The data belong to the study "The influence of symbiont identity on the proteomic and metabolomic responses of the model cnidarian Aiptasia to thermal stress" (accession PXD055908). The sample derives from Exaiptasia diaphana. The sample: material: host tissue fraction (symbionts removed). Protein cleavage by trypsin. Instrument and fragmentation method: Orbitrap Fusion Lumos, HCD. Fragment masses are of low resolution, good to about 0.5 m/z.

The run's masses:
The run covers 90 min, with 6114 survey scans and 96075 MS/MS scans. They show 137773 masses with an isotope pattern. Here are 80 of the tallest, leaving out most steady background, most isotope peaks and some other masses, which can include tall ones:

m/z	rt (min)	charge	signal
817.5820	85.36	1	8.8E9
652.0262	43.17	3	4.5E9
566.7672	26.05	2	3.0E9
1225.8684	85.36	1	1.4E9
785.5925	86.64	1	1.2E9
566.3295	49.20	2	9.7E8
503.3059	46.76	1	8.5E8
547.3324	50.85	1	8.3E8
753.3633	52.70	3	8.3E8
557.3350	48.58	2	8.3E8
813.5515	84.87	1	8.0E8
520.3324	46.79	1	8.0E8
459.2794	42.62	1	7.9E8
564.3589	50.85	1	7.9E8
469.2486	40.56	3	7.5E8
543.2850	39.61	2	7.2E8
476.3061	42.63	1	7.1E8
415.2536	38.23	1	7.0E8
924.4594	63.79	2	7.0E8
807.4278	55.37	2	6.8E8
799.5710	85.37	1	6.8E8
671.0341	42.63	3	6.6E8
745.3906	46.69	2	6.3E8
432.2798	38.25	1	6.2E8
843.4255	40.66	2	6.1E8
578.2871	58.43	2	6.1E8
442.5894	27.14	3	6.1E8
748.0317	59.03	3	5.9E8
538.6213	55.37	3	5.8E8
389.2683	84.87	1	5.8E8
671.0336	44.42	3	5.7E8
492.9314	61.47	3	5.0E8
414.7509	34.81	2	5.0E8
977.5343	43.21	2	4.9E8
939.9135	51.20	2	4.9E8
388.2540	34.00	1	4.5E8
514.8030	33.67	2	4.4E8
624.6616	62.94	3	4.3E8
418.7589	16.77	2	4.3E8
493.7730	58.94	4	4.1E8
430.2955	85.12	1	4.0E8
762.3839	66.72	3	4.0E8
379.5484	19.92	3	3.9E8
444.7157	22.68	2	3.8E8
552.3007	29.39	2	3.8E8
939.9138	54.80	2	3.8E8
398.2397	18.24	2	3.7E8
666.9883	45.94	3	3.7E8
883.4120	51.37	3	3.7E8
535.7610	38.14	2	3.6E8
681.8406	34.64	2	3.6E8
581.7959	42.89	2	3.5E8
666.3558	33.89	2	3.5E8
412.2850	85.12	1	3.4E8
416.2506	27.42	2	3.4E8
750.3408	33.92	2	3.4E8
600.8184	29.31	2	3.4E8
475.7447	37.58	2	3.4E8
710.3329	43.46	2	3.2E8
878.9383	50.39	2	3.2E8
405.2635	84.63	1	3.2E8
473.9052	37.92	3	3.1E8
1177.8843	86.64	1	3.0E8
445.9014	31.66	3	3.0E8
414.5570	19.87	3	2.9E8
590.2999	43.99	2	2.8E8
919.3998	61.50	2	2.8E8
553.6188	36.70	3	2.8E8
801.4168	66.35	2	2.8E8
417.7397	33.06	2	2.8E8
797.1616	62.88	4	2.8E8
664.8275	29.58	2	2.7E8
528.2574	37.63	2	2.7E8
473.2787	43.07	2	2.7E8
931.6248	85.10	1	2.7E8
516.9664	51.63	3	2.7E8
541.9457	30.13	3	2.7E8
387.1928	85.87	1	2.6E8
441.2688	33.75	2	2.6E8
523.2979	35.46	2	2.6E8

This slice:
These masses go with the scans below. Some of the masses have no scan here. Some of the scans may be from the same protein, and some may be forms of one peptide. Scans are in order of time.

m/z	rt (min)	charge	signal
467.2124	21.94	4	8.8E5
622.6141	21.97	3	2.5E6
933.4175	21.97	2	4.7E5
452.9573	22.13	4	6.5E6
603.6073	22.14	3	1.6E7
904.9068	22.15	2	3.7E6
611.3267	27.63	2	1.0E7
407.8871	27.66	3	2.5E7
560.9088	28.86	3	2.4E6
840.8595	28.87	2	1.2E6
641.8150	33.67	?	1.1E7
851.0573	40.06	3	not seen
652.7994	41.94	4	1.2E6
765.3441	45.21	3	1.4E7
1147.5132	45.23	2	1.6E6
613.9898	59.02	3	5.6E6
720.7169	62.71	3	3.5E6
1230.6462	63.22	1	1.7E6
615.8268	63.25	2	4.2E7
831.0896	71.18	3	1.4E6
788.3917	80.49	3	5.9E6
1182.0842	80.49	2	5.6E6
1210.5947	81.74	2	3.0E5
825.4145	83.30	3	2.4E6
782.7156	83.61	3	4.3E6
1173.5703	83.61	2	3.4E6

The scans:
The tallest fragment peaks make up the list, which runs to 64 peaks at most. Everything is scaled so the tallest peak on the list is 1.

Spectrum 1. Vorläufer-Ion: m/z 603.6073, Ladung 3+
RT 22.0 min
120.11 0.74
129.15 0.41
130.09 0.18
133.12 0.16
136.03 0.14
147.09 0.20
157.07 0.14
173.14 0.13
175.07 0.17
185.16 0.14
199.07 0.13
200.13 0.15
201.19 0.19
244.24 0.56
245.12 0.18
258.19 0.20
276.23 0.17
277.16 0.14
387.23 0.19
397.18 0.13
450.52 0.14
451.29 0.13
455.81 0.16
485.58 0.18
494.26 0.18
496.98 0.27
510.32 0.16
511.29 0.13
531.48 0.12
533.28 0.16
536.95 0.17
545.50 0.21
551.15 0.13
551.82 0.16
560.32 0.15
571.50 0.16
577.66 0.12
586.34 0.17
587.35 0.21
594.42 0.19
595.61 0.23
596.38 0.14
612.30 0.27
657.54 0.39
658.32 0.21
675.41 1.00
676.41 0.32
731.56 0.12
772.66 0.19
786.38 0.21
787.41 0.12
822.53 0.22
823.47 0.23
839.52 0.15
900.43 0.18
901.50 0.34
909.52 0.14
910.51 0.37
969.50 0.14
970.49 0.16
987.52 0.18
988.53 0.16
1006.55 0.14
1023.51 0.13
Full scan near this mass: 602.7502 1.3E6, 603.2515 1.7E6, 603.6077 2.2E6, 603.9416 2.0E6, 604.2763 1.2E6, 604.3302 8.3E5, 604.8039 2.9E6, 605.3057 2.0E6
Call: KHEDFENSFAAQEEK (0.99)
Protein: Spectrin alpha chain (A0A913XIN2)
Peak labels:
imm. F: 120.11
y1-H2O+: 129.15
y1+: 147.09
y2+: 276.23
y3-H2O+: 387.23
b8++: 494.26
b4+: 510.32
y4+: 533.28
y5-H2O+: 586.34
y5-NH3+: 587.35
b5+: 657.54
y6+: 675.41
y6+ iso1: 676.41
y13++: 772.66
b6+: 786.38
b6+ iso1: 787.41
y7+: 822.53
b7+: 900.43
y8+: 909.52
b8+: 987.52
y9+: 1023.51

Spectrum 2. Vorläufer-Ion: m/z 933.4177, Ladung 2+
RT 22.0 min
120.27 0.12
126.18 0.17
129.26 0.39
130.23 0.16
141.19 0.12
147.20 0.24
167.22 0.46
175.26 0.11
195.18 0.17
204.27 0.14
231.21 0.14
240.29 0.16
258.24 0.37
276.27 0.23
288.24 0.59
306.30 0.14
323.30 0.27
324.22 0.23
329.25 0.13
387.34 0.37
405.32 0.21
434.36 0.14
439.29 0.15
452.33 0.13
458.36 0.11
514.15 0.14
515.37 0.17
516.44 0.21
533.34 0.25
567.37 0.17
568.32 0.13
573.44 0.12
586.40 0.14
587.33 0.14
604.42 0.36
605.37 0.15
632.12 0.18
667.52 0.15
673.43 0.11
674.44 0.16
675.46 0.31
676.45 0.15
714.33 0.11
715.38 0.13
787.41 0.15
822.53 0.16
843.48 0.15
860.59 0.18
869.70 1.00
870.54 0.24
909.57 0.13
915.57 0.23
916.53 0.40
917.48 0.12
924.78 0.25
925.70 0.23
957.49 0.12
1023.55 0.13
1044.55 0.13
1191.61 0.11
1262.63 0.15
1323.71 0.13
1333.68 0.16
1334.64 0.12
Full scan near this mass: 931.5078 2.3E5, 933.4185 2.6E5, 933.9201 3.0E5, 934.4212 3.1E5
Against scan 1, this peptide measures about 57.02 Da heavier. The peaks in common include scan 1's y1+, y2+, y4+, y6+, y7+, y8+ and y9+. Moved by the same mass: that scan's b4+ to 567.37, b5+ to 714.33, b6+ to 843.48, b7+ to 957.49, b8+ to 1044.55.
Call: KH[Carbamidomethyl]EDFENSFAAQEEK (0.85)
Protein: Spectrin alpha chain (A0A913XIN2)
Peak labels:
imm. F: 120.27
y1-H2O+: 129.26
y1+: 147.20
y2-H2O+: 258.24
y2+: 276.27
b2-NH3+: 306.30
b2+: 323.30
y3+: 405.32
b3-H2O+: 434.36
b3+: 452.33
y4-H2O+: 515.37
y4+: 533.34
b4+: 567.37
y5-H2O+: 586.40
y5+: 604.42
y5+ iso1: 605.37
b11++: 667.52
y6+: 675.46
y6+ iso1: 676.45
b5+: 714.33
y7+: 822.53
b6+: 843.48
b14++ or y14-H2O++: 860.59
y14++: 869.70
y8+: 909.57
precursor-H2O++: 924.78
b7+: 957.49
y9+: 1023.55
b8+: 1044.55
b9+: 1191.61
b10+: 1262.63
b11+: 1333.68
b11+ iso1: 1334.64

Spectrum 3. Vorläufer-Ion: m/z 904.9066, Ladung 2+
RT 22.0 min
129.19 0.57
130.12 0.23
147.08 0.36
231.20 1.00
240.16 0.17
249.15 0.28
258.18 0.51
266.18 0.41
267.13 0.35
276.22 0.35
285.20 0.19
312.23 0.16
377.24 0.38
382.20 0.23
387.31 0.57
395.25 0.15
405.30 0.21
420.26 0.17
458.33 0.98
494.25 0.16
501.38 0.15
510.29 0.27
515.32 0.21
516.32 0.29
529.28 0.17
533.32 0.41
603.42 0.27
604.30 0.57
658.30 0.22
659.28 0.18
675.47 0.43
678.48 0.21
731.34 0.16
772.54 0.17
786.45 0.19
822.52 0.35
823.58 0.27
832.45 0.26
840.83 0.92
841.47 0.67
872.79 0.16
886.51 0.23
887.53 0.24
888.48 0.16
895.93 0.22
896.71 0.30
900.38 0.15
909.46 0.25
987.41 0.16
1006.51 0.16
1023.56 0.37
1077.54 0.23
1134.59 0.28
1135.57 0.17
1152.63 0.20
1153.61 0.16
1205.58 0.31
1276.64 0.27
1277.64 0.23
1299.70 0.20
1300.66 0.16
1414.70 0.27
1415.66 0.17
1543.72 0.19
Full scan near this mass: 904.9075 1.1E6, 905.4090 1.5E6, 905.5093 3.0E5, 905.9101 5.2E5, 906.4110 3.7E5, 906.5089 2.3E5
Same neutral mass as scan 1, in a different charge state and at about the same time. Shared peaks include that scan's y1+, y2+, y4+, y6+, y7+, y8+, y9+ and y13++.
Call: KHEDFENSFAAQEEK (0.99)
Protein: Spectrin alpha chain (A0A913XIN2)
Peak labels:
y1-H2O+: 129.19
y1+: 147.08
b2-NH3+: 249.15
y2-H2O+: 258.18
b2+: 266.18
y2+: 276.22
b3-H2O+: 377.24
b3+: 395.25
y3+: 405.30
b8++: 494.25
b4+: 510.29
y4-H2O+: 515.32
y4-NH3+: 516.32
y4+: 533.32
b10++: 603.42
y5+: 604.30
y6-NH3+: 658.30
y6+: 675.47
y13++: 772.54
b6+: 786.45
y7+: 822.52
y14++: 840.83
precursor-H2O++: 895.93
b7+: 900.38
y8+: 909.46
b8+: 987.41
y9-NH3+: 1006.51
y9+: 1023.56
b9+: 1134.59
y10+: 1152.63
y10+ iso1: 1153.61
b10+: 1205.58
b11+: 1276.64
b11+ iso1: 1277.64
y11+: 1299.70
y11+ iso1: 1300.66
y12+: 1414.70
y12+ iso1: 1415.66
y13+: 1543.72

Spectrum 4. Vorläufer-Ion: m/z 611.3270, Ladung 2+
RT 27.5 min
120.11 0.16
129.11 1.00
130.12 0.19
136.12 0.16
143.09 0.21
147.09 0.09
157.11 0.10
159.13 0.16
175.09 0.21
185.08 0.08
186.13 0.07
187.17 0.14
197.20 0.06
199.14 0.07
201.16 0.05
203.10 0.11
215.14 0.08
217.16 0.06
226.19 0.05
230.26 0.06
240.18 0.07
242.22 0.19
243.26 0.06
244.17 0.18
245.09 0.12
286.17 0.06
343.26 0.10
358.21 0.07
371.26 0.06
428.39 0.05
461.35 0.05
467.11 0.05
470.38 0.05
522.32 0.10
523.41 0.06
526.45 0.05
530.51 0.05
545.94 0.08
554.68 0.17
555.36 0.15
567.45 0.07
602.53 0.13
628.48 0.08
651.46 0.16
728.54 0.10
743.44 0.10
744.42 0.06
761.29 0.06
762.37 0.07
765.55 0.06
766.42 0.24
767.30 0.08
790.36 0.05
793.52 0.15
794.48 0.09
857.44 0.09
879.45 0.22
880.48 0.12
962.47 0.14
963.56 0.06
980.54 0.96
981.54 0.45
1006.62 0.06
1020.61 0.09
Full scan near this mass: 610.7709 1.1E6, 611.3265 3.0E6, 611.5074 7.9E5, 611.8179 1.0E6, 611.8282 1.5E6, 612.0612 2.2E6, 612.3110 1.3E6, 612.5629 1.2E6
Call: IKTIDEFAER (0.99)
Protein: Spectrin alpha chain (A0A913XIN2)
Peak labels:
imm. F: 120.11
y1-H2O+: 157.11
y1+: 175.09
b2+: 242.22
b3+: 343.26
y3-NH3+: 358.21
a4+: 428.39
y4+: 522.32
precursor-H2O++: 602.53
y5+: 651.46
y6+: 766.42
y6+ iso1: 767.30
y7+: 879.45
y7+ iso1: 880.48
y8-H2O+: 962.47
y8+: 980.54
y8+ iso1: 981.54

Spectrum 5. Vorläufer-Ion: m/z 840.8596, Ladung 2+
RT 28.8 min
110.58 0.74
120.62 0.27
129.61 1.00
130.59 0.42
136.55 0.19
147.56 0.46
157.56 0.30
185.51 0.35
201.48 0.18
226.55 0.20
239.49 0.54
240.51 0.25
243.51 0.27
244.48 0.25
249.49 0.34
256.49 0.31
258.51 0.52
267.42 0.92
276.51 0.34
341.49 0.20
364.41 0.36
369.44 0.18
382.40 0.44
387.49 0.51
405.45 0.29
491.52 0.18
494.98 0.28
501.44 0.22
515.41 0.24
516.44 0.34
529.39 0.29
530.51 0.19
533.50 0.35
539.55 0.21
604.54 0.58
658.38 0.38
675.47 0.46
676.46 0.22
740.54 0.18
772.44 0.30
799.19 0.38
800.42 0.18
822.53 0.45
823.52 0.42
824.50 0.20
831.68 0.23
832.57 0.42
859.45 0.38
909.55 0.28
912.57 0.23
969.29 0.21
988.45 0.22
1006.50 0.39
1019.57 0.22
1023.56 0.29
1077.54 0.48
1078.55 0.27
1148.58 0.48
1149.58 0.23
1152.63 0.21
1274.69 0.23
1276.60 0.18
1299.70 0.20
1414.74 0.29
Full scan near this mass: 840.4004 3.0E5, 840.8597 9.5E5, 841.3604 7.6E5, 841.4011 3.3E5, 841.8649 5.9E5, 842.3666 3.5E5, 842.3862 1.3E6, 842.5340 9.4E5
Against scan 3, the neutral mass is about 128.09 Da lighter. Shared peaks include scan 3's y5+, y6+, y7+, y8+, y9+, y10+, y11+ and y12+. Shifted by that mass: that scan's b3+ to 267.42 (b2+ here), b4+ to 382.40 (b3+ here), b6+ to 658.38 (b5+ here), b7+ to 772.44 (b6+ here), b8+ to 859.45 (b7+ here).
Call: HEDFENSFAAQEEK (0.99)
Protein: Spectrin alpha chain (A0A913XIN2)
Peak labels:
b2+: 267.42
b3+: 382.40
y3+: 405.45
a4+: 501.44
y4-H2O+: 515.41
b4+: 529.39
y4+: 533.50
b9++: 539.55
y5+: 604.54
b5+: 658.38
y6+: 675.47
y6+ iso1: 676.46
b6+: 772.44
y7+: 822.53
b7+: 859.45
y8+: 909.55
b8-H2O+: 988.45
b8+: 1006.50
y9+: 1023.56
b9+: 1077.54
b9+ iso1: 1078.55
b10+: 1148.58
b10+ iso1: 1149.58
y10+: 1152.63
b11+: 1276.60
y11+: 1299.70
y12+: 1414.74

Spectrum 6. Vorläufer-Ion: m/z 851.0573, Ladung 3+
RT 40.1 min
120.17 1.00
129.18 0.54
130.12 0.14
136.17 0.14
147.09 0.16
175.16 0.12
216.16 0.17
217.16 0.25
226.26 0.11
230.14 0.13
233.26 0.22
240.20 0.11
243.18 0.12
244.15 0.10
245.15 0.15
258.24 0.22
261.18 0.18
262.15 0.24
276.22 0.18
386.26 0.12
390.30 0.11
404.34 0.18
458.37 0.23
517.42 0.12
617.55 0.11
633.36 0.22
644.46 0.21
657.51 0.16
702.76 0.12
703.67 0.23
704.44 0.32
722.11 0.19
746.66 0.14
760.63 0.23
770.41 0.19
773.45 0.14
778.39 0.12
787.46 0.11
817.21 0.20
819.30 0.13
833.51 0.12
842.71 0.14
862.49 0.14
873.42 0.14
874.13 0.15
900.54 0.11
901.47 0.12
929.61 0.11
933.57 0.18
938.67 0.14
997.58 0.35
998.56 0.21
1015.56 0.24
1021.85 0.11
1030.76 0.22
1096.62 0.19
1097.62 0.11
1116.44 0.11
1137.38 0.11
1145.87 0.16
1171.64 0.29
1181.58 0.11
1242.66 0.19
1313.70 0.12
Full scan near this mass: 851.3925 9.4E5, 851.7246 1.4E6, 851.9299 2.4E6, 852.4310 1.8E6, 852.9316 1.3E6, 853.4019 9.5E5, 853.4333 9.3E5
Call: FNDDGQELIDGNHYASEEIKEK (0.99)
Protein: Spectrin alpha chain (A0A913XIN2)
Peak labels:
imm. F: 120.17
y1-H2O+: 129.18
imm. Y: 136.17
y1+: 147.09
b2-NH3+: 245.15
y2-H2O+: 258.24
b2+: 262.15
y2+: 276.22
y3-H2O+: 386.26
y3+: 404.34
y4+: 517.42
y10++: 617.55
y12++: 702.76
y13++: 760.63
a7+: 778.39
y14++: 817.21
y7+: 862.49
y15++: 873.42
b8-H2O+: 901.47
y8+: 933.57
y18++: 1030.76
y9+: 1096.62
y9+ iso1: 1097.62
y20++: 1145.87

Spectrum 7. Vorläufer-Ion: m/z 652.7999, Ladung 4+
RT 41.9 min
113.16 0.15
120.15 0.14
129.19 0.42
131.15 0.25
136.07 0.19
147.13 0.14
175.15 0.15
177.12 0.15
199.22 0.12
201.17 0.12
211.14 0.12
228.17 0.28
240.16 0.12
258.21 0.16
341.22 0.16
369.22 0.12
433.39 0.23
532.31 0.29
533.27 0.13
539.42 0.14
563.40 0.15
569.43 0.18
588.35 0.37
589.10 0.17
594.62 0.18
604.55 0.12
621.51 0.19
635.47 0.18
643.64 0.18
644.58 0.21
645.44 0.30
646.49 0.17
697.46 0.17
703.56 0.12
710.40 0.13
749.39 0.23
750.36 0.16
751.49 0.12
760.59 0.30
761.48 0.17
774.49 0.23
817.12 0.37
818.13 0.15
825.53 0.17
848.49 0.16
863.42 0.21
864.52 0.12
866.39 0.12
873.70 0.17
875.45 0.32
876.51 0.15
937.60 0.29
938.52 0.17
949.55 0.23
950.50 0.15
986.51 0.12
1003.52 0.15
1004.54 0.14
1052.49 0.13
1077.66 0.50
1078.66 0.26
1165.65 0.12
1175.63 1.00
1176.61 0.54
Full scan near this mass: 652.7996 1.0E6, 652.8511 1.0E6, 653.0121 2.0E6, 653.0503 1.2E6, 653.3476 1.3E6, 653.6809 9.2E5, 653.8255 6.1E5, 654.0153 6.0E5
Call: [Carbamidomethyl]-FNDDGQELIDGNHYASEEIKEK (0.35)
Protein: Spectrin alpha chain (A0A913XIN2), if the peptide is right
Peak labels:
imm. F: 120.15
y1-H2O+: 129.19
imm. Y: 136.07
y1+: 147.13
a1+: 177.12
y2-H2O+: 258.21
b5-H2O+: 588.35
y13++: 760.59
y14++: 817.12
b7+: 863.42
b7+ iso1: 864.52
y15++ or b15++: 873.70

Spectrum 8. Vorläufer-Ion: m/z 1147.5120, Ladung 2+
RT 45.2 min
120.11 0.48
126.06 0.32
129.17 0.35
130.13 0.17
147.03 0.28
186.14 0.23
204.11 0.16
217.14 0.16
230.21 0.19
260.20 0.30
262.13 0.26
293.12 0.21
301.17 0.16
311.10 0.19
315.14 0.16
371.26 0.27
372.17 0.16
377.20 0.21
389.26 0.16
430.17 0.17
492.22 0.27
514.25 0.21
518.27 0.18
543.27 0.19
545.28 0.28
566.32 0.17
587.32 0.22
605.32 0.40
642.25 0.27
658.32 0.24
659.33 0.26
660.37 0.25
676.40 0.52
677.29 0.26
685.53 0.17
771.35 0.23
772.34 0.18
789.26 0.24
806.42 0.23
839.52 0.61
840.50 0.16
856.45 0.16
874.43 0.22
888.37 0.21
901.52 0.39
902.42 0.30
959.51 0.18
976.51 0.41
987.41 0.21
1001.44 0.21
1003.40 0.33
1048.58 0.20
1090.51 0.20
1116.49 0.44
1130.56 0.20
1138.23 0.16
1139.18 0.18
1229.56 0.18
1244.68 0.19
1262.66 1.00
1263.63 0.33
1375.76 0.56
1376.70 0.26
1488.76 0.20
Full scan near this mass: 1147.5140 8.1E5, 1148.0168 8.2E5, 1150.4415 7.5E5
Compared with scan 6, the neutral mass is about 257.14 Da lighter. Recurring here: that scan's b2+ and y1+. Shifted by that mass: scan 6's y4+ to 260.20 (y2+ here), y7+ to 605.32 (y5+ here), y8+ to 676.40 (y6+ here), y9+ to 839.52 (y7+ here).
Call: FNDDGQELIDGNHYASEEIK (0.99)
Protein: Spectrin alpha chain (A0A913XIN2)
Peak labels:
y1-H2O+: 129.17
y1+: 147.03
y2+: 260.20
b2+: 262.13
y3-H2O+: 371.26
b3+: 377.20
y3+: 389.26
b4+: 492.22
y4+: 518.27
y5-H2O+: 587.32
y5+: 605.32
y6-H2O+: 658.32
y6-NH3+ or b6-H2O+: 659.33
y6+: 676.40
b6+: 677.29
b7-NH3+: 789.26
b7+: 806.42
y7+: 839.52
y7+ iso1: 840.50
y8-NH3+ or y17++: 959.51
y8+: 976.51
y9+: 1090.51
y10-NH3+ or b10-NH3+: 1130.56
y11+: 1262.66
y11+ iso1: 1263.63
y12+: 1375.76
y12+ iso1: 1376.70
y13+: 1488.76

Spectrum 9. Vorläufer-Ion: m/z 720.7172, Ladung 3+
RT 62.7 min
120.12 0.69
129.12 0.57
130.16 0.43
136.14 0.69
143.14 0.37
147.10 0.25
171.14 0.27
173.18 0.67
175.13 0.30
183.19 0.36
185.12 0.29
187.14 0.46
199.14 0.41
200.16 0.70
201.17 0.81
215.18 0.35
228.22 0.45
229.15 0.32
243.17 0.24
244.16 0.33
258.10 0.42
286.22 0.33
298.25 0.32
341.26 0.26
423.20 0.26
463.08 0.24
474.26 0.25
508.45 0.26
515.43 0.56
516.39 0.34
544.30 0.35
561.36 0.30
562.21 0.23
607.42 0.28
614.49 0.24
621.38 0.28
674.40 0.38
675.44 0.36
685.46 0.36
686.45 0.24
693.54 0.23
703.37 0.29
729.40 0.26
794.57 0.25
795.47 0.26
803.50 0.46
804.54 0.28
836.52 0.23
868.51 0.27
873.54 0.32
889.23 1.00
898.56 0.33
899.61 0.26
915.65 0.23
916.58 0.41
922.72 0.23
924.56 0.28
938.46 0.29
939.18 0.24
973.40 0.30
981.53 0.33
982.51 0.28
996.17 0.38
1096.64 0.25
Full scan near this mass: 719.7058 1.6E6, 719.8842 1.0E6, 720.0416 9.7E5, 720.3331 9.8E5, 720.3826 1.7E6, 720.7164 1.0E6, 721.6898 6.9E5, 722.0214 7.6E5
Call: LTTVEQEKSNLLELWEAR selected as M+1 (0.98)
Protein: Spectrin alpha chain (A0A913XIN2)
Peak labels:
y1+: 175.13
a2+: 187.14
b2+: 215.18
y2-H2O+: 228.22
b3-H2O+: 298.25
y8++: 515.43
b5+: 544.30
y4+: 561.36
y5+: 674.40
y6+: 803.50
y6+ iso1: 804.54
y7+: 916.58
y15++: 922.72
y16++: 973.40

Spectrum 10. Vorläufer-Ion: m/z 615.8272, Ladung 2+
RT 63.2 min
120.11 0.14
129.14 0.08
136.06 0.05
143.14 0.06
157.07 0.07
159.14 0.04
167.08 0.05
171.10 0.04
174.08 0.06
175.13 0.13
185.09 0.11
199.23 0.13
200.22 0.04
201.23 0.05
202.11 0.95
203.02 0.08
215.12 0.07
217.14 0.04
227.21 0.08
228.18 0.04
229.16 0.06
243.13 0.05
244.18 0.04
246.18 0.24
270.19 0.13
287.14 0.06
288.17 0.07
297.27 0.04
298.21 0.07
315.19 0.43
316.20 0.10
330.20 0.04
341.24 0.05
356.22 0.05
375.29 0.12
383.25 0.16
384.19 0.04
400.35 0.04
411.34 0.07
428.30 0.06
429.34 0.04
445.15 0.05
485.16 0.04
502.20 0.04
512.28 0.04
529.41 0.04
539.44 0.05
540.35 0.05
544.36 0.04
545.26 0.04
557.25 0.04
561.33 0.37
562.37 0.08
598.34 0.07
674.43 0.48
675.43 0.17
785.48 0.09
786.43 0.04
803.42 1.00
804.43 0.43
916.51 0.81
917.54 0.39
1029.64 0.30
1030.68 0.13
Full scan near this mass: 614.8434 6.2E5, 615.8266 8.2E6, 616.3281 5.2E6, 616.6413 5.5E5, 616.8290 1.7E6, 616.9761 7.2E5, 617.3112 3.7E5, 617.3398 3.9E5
Call: SNLLELWEAR (0.99)
Protein: Spectrin alpha chain (A0A913XIN2)
Peak labels:
y1-H2O+: 157.07
imm. W: 159.14
a2+: 174.08
y1+: 175.13
b2-NH3+: 185.09
b2+: 202.11
y2-NH3+: 229.16
y2+: 246.18
a3+: 287.14
b3-H2O+: 297.27
b3-NH3+: 298.21
b3+: 315.19
y3+: 375.29
a4+: 400.35
b4-NH3+: 411.34
b4+: 428.30
b5-H2O+: 539.44
b5-NH3+: 540.35
y4-NH3+: 544.36
b5+: 557.25
y4+: 561.33
y4+ iso1: 562.37
y5+: 674.43
y5+ iso1: 675.43
y6-H2O+: 785.48
y6+: 803.42
y6+ iso1: 804.43
y7+: 916.51
y7+ iso1: 917.54
y8+: 1029.64
y8+ iso1: 1030.68

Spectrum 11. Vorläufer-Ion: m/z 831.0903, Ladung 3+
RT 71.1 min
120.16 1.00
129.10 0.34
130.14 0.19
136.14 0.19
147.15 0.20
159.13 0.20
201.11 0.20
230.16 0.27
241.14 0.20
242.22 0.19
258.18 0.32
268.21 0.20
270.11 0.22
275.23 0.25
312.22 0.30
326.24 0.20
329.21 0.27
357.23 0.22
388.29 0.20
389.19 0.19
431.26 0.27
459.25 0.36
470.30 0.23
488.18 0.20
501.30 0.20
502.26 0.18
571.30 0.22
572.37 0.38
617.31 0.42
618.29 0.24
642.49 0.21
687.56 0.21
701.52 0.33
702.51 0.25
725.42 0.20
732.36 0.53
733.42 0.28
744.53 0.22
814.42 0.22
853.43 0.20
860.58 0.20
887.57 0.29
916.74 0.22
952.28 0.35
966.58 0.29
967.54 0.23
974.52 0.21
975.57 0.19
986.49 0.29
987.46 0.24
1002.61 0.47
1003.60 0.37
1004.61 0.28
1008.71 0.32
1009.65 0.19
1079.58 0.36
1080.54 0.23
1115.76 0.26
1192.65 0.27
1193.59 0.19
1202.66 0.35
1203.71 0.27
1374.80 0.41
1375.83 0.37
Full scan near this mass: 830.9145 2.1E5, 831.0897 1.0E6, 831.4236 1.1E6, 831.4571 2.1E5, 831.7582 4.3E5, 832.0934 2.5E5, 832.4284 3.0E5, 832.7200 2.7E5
Call: QEAFLADDNLGDSLDSVEALIKK (0.99)
Protein: Spectrin alpha chain (A0A913XIN2)
Peak labels:
imm. F: 120.16
y1-H2O+: 129.10
y1+: 147.15
a2+: 230.16
b2-NH3+: 241.14
b2+: 258.18
y2+: 275.23
b3-NH3+: 312.22
b3+: 329.21
y3+: 388.29
y13+++ or b4-NH3+: 459.25
y4+: 501.30
b5-H2O+: 571.30
y5+: 572.37
y6+: 701.52
y14++: 744.53
y8+: 887.57
y17++: 916.74
y18++: 952.28
b9-H2O+: 986.49
y9+: 1002.61
y9+ iso1: 1003.60
y19++: 1008.71
y10+: 1115.76
y11+: 1202.66
y11+ iso1: 1203.71
y13+: 1374.80
y13+ iso1: 1375.83

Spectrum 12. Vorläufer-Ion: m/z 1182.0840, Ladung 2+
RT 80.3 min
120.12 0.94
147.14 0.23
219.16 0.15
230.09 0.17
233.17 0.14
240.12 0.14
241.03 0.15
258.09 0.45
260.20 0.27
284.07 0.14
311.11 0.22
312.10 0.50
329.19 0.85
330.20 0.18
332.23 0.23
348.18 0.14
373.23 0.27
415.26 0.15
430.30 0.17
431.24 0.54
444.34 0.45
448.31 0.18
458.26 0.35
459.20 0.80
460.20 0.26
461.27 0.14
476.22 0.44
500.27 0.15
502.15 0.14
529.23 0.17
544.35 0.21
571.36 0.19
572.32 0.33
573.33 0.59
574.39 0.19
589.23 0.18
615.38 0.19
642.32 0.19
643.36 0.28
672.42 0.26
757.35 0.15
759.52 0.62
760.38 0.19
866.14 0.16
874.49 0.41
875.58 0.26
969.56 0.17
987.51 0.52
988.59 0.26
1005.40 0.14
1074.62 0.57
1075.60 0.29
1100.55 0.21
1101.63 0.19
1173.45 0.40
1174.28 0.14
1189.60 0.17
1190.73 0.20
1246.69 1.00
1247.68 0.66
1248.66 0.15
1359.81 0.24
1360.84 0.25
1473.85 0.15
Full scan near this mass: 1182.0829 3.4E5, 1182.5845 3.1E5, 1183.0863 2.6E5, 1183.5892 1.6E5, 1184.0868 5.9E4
Relative to scan 11, this peptide measures about 128.10 Da lighter. Recurring here: scan 11's b2+, b3+ and y1+. Shifted by that mass: scan 11's y3+ to 260.20 (y2+ here), y4+ to 373.23 (y3+ here), y5+ to 444.34 (y4+ here), y6+ to 573.33 (y5+ here), y8+ to 759.52 (y7+ here).
Call: QEAFLADDNLGDSLDSVEALIK (0.99)
Protein: Spectrin alpha chain (A0A913XIN2)
Peak labels:
imm. F: 120.12
y1+: 147.14
a2+: 230.09
b2-H2O+: 240.12
b2-NH3+: 241.03
b2+: 258.09
y2+: 260.20
b3-H2O+: 311.11
b3-NH3+: 312.10
b3+: 329.19
y3+: 373.23
y4+: 444.34
a4+: 448.31
b4-H2O+: 458.26
b4-NH3+: 459.20
b4-NH3+ iso1: 460.20
b4+: 476.22
b5-H2O+: 571.36
b5-NH3+: 572.32
y5+: 573.33
y5+ iso1: 574.39
b5+: 589.23
b6-H2O+: 642.32
b6-NH3+: 643.36
y6+: 672.42
b7-H2O+: 757.35
y7+: 759.52
y7+ iso1: 760.38
y8+: 874.49
y8+ iso1: 875.58
y9-H2O+: 969.56
y9+: 987.51
y9+ iso1: 988.59
y10+: 1074.62
y10+ iso1: 1075.60
b10-NH3+: 1100.55
precursor-H2O++: 1173.45
y11+: 1189.60
y12+: 1246.69
y12+ iso1: 1247.68
y13+: 1359.81
y13+ iso1: 1360.84
y14+: 1473.85

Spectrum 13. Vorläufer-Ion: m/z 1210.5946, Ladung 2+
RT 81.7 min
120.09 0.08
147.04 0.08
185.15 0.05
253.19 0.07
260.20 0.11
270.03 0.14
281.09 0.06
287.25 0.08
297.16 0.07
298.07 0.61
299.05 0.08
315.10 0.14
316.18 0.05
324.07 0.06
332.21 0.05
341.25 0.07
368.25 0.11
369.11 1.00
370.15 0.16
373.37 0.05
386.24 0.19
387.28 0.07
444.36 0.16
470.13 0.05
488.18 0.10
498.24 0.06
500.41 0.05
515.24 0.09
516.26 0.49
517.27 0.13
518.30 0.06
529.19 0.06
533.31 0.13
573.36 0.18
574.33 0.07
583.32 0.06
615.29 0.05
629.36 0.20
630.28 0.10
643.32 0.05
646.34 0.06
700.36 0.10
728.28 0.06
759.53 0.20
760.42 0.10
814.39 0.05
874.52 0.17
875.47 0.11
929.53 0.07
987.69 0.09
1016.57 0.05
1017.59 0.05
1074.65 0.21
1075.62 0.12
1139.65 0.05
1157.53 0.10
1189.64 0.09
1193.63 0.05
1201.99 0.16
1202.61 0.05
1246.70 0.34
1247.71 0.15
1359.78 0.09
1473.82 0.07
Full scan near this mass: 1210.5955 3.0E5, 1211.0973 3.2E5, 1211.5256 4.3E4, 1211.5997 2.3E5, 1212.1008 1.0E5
Relative to scan 12, the neutral mass is about 57.02 Da heavier. Recurring here: that scan's y7+, y8+, y9+, y10+, y11+, y12+, y13+ and y14+. Moved by the same mass: that scan's b2+ to 315.10, b3+ to 386.24, b4+ to 533.31, b5+ to 646.34.
Call: QE[Carbamidomethyl]AFLADDNLGDSLDSVEALIK (0.55); or [Carbamidomethyl]-QEAFLADDNLGDSLDSVEALIK (0.15)
Protein: Spectrin alpha chain (A0A913XIN2), if the peptide is right
Peak labels, assuming the first:
imm. F: 120.09
y1+: 147.04
y2+: 260.20
a2+: 287.25
b2-H2O+: 297.16
b2-NH3+: 298.07
b2+: 315.10
b3-H2O+: 368.25
b3-NH3+: 369.11
b3-NH3+ iso1: 370.15
y3+: 373.37
b3+: 386.24
b3+ iso1: 387.28
y4+: 444.36
b4-H2O+: 515.24
b4-NH3+: 516.26
b4-NH3+ iso1: 517.27
b4+: 533.31
y5+: 573.36
y5+ iso1: 574.33
b5-NH3+: 629.36
b5-NH3+ iso1: 630.28
b5+: 646.34
b6-NH3+: 700.36
y7+: 759.53
y7+ iso1: 760.42
b7-H2O+: 814.39
y8+: 874.52
y8+ iso1: 875.47
b8-H2O+: 929.53
y9+: 987.69
y10+: 1074.65
y10+ iso1: 1075.62
b10-NH3+: 1157.53
y11+: 1189.64
y12+: 1246.70
y12+ iso1: 1247.71
y13+: 1359.78
y14+: 1473.82

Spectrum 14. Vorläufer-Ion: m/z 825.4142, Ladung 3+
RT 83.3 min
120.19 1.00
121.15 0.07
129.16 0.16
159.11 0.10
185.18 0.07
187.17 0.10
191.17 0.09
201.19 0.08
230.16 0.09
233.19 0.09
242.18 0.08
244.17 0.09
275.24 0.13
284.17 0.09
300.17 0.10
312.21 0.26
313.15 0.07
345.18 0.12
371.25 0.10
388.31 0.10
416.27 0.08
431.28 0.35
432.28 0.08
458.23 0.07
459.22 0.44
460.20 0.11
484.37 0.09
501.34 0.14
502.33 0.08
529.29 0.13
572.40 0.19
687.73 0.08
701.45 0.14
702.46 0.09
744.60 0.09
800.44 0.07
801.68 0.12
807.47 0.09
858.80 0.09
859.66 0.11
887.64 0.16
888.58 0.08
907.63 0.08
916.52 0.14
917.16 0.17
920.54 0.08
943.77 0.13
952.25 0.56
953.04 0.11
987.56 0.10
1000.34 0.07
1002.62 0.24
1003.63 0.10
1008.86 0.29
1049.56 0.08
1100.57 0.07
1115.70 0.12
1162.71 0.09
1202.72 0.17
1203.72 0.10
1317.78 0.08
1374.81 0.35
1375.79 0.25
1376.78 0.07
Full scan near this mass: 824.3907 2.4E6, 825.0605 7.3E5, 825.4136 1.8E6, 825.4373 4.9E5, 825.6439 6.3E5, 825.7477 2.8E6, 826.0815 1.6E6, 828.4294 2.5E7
Relative to scan 11, this peptide measures about 17.03 Da lighter. Recurring here: that scan's y8+, y9+, y10+, y11+, y13+, y14++, y17++ and y19++. Moved by the same mass: scan 11's b3+ to 312.21.
Call: [Gln->pyro-Glu]-QEAFLADDNLGDSLDSVEALIKK (0.99)
Protein: Spectrin alpha chain (A0A913XIN2)
Peak labels:
imm. F: 120.19
y1-H2O+: 129.16
b4++: 230.16
y2+: 275.24
a3+: 284.17
b3+: 312.21
y3-NH3+: 371.25
y3+: 388.31
a4+: 431.28
b4+: 459.22
b4+ iso1: 460.20
y4-NH3+: 484.37
y4+: 501.34
y5+: 572.40
y6+: 701.45
y14++: 744.60
y7+: 800.44
y15++: 801.68
y8+: 887.64
y8+ iso1: 888.58
y17-H2O++: 907.63
y17++: 916.52
y18++ or b18++: 952.25
b19++ or b9+: 987.56
y9+: 1002.62
y9+ iso1: 1003.63
y19++: 1008.86
b10+: 1100.57
y10+: 1115.70
y11+: 1202.72
y11+ iso1: 1203.72
y12+: 1317.78
y13+: 1374.81
y13+ iso1: 1375.79

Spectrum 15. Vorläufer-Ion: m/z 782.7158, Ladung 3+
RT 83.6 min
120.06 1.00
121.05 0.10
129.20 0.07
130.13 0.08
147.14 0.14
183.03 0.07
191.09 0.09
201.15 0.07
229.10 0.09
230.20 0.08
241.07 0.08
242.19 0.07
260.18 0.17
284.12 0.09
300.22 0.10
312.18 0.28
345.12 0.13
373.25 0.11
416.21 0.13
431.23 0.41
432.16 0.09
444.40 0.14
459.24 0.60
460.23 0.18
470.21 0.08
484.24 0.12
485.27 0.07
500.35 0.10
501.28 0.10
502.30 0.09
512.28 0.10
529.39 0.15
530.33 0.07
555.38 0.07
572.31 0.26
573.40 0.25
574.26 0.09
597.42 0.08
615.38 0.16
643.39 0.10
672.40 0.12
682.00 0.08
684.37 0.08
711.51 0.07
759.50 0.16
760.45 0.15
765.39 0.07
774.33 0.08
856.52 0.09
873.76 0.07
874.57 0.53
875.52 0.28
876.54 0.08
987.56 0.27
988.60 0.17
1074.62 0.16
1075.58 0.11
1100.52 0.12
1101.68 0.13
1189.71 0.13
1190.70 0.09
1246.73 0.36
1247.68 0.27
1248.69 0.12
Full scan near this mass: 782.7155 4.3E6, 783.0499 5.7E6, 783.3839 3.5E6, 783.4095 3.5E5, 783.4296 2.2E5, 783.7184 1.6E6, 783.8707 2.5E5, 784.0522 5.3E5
Relative to scan 12, this peptide measures about 17.03 Da lighter. The peaks in common include scan 12's y4+, y5+, y6+, y7+, y8+, y10+, y11+ and y12+. Moved by the same mass: scan 12's b2+ to 241.07, b3+ to 312.18, b4+ to 459.24, b5+ to 572.31.
Call: [Gln->pyro-Glu]-QEAFLADDNLGDSLDSVEALIK (0.99)
Protein: Spectrin alpha chain (A0A913XIN2)
Peak labels:
imm. F: 120.06
y1-H2O+: 129.20
y1-NH3+: 130.13
y1+: 147.14
b2+: 241.07
y2+: 260.18
a3+: 284.12
b3+: 312.18
y3+: 373.25
a4+: 431.23
y4+: 444.40
b4+: 459.24
b4+ iso1: 460.23
b5+: 572.31
y5+: 573.40
y5+ iso1: 574.26
b6+: 643.39
y6+: 672.40
y7+: 759.50
y8-H2O+: 856.52
y8+: 874.57
y8+ iso1: 875.52
y9+ or b19++: 987.56
y10+: 1074.62
y10+ iso1: 1075.58
b10+: 1100.52
y11+: 1189.71
y11+ iso1: 1190.70
y12+: 1246.73
y12+ iso1: 1247.68

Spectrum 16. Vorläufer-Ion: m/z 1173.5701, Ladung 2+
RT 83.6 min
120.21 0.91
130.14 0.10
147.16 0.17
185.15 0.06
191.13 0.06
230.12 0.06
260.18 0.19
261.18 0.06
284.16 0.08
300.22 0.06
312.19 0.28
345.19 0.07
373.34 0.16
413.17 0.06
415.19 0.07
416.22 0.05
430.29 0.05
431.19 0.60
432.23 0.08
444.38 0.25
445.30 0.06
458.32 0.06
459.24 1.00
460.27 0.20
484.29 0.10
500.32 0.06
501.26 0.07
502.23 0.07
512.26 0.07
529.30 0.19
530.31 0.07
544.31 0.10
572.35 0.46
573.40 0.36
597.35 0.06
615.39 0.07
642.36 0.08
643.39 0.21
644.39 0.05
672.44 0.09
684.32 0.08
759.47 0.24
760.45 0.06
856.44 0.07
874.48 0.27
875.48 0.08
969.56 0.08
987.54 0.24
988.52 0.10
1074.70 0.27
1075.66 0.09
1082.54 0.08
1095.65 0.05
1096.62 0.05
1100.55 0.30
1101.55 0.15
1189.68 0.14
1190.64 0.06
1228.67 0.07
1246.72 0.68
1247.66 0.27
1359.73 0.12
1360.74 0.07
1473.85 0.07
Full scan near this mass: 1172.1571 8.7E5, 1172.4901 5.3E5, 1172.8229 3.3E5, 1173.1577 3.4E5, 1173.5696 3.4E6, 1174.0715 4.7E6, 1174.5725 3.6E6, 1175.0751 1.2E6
The same neutral mass as scan 15, in a different charge state and at about the same time. The peaks in common include scan 15's y3+, y4+, y6+, y7+, y8+, y10+, y11+ and y12+.
Call: [Gln->pyro-Glu]-QEAFLADDNLGDSLDSVEALIK (0.99)
Protein: Spectrin alpha chain (A0A913XIN2)
Peak labels:
imm. F: 120.21
y1-NH3+: 130.14
y1+: 147.16
y2+: 260.18
a3+: 284.16
b3+: 312.19
y3+: 373.34
a4+: 431.19
y4+: 444.38
y4+ iso1: 445.30
b4+: 459.24
b4+ iso1: 460.27
a5+: 544.31
b5+: 572.35
a6+: 615.39
b6+: 643.39
b6+ iso1: 644.39
y6+: 672.44
y7+: 759.47
y7+ iso1: 760.45
b8-NH3+: 856.44
y8+: 874.48
y8+ iso1: 875.48
b9+ or y9+: 987.54
y10+: 1074.70
y10+ iso1: 1075.66
b10-H2O+: 1082.54
b10+: 1100.55
b10+ iso1: 1101.55
y11+: 1189.68
y11+ iso1: 1190.64
y12-H2O+: 1228.67
y12+: 1246.72
y12+ iso1: 1247.66
y13+: 1359.73
y13+ iso1: 1360.74
y14+: 1473.85

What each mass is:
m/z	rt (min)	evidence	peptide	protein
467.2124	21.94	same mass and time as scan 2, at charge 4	KH[Carbamidomethyl]EDFENSFAAQEEK	Spectrin alpha chain (A0A913XIN2)
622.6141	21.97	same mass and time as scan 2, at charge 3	KH[Carbamidomethyl]EDFENSFAAQEEK	Spectrin alpha chain (A0A913XIN2)
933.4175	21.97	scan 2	KH[Carbamidomethyl]EDFENSFAAQEEK	Spectrin alpha chain (A0A913XIN2)
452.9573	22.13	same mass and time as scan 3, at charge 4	KHEDFENSFAAQEEK	Spectrin alpha chain (A0A913XIN2)
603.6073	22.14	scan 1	KHEDFENSFAAQEEK	Spectrin alpha chain (A0A913XIN2)
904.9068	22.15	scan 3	KHEDFENSFAAQEEK	Spectrin alpha chain (A0A913XIN2)
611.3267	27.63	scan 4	IKTIDEFAER	Spectrin alpha chain (A0A913XIN2)
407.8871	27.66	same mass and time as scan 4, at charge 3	IKTIDEFAER	Spectrin alpha chain (A0A913XIN2)
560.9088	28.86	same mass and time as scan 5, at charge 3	HEDFENSFAAQEEK	Spectrin alpha chain (A0A913XIN2)
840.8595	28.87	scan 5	HEDFENSFAAQEEK	Spectrin alpha chain (A0A913XIN2)
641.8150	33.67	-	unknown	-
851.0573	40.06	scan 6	FNDDGQELIDGNHYASEEIKEK	Spectrin alpha chain (A0A913XIN2)
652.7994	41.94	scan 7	[Carbamidomethyl]-FNDDGQELIDGNHYASEEIKEK (only a guess)	Spectrin alpha chain (A0A913XIN2), if the peptide is right
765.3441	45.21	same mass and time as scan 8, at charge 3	FNDDGQELIDGNHYASEEIK	Spectrin alpha chain (A0A913XIN2)
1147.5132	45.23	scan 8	FNDDGQELIDGNHYASEEIK	Spectrin alpha chain (A0A913XIN2)
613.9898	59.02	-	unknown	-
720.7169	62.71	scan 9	LTTVEQEKSNLLELWEAR selected as M+1	Spectrin alpha chain (A0A913XIN2)
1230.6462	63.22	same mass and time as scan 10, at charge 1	SNLLELWEAR	Spectrin alpha chain (A0A913XIN2)
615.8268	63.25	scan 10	SNLLELWEAR	Spectrin alpha chain (A0A913XIN2)
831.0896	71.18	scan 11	QEAFLADDNLGDSLDSVEALIKK	Spectrin alpha chain (A0A913XIN2)
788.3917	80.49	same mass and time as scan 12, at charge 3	QEAFLADDNLGDSLDSVEALIK	Spectrin alpha chain (A0A913XIN2)
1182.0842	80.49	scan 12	QEAFLADDNLGDSLDSVEALIK	Spectrin alpha chain (A0A913XIN2)
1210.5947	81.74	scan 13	QE[Carbamidomethyl]AFLADDNLGDSLDSVEALIK (uncertain)	Spectrin alpha chain (A0A913XIN2), if the peptide is right
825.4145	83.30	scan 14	[Gln->pyro-Glu]-QEAFLADDNLGDSLDSVEALIKK	Spectrin alpha chain (A0A913XIN2)
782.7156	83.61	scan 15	[Gln->pyro-Glu]-QEAFLADDNLGDSLDSVEALIK	Spectrin alpha chain (A0A913XIN2)
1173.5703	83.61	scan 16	[Gln->pyro-Glu]-QEAFLADDNLGDSLDSVEALIK	Spectrin alpha chain (A0A913XIN2)

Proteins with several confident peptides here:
- Scans 1, 2, 3, 4, 5, 6, 8, 9, 10, 11, 12, 14, 15 and 16: 9 peptides of Spectrin alpha chain (A0A913XIN2). These scans cover residues 424-463 and 490-536 of its 2413 residues. Scans 7 and 13 may belong here too.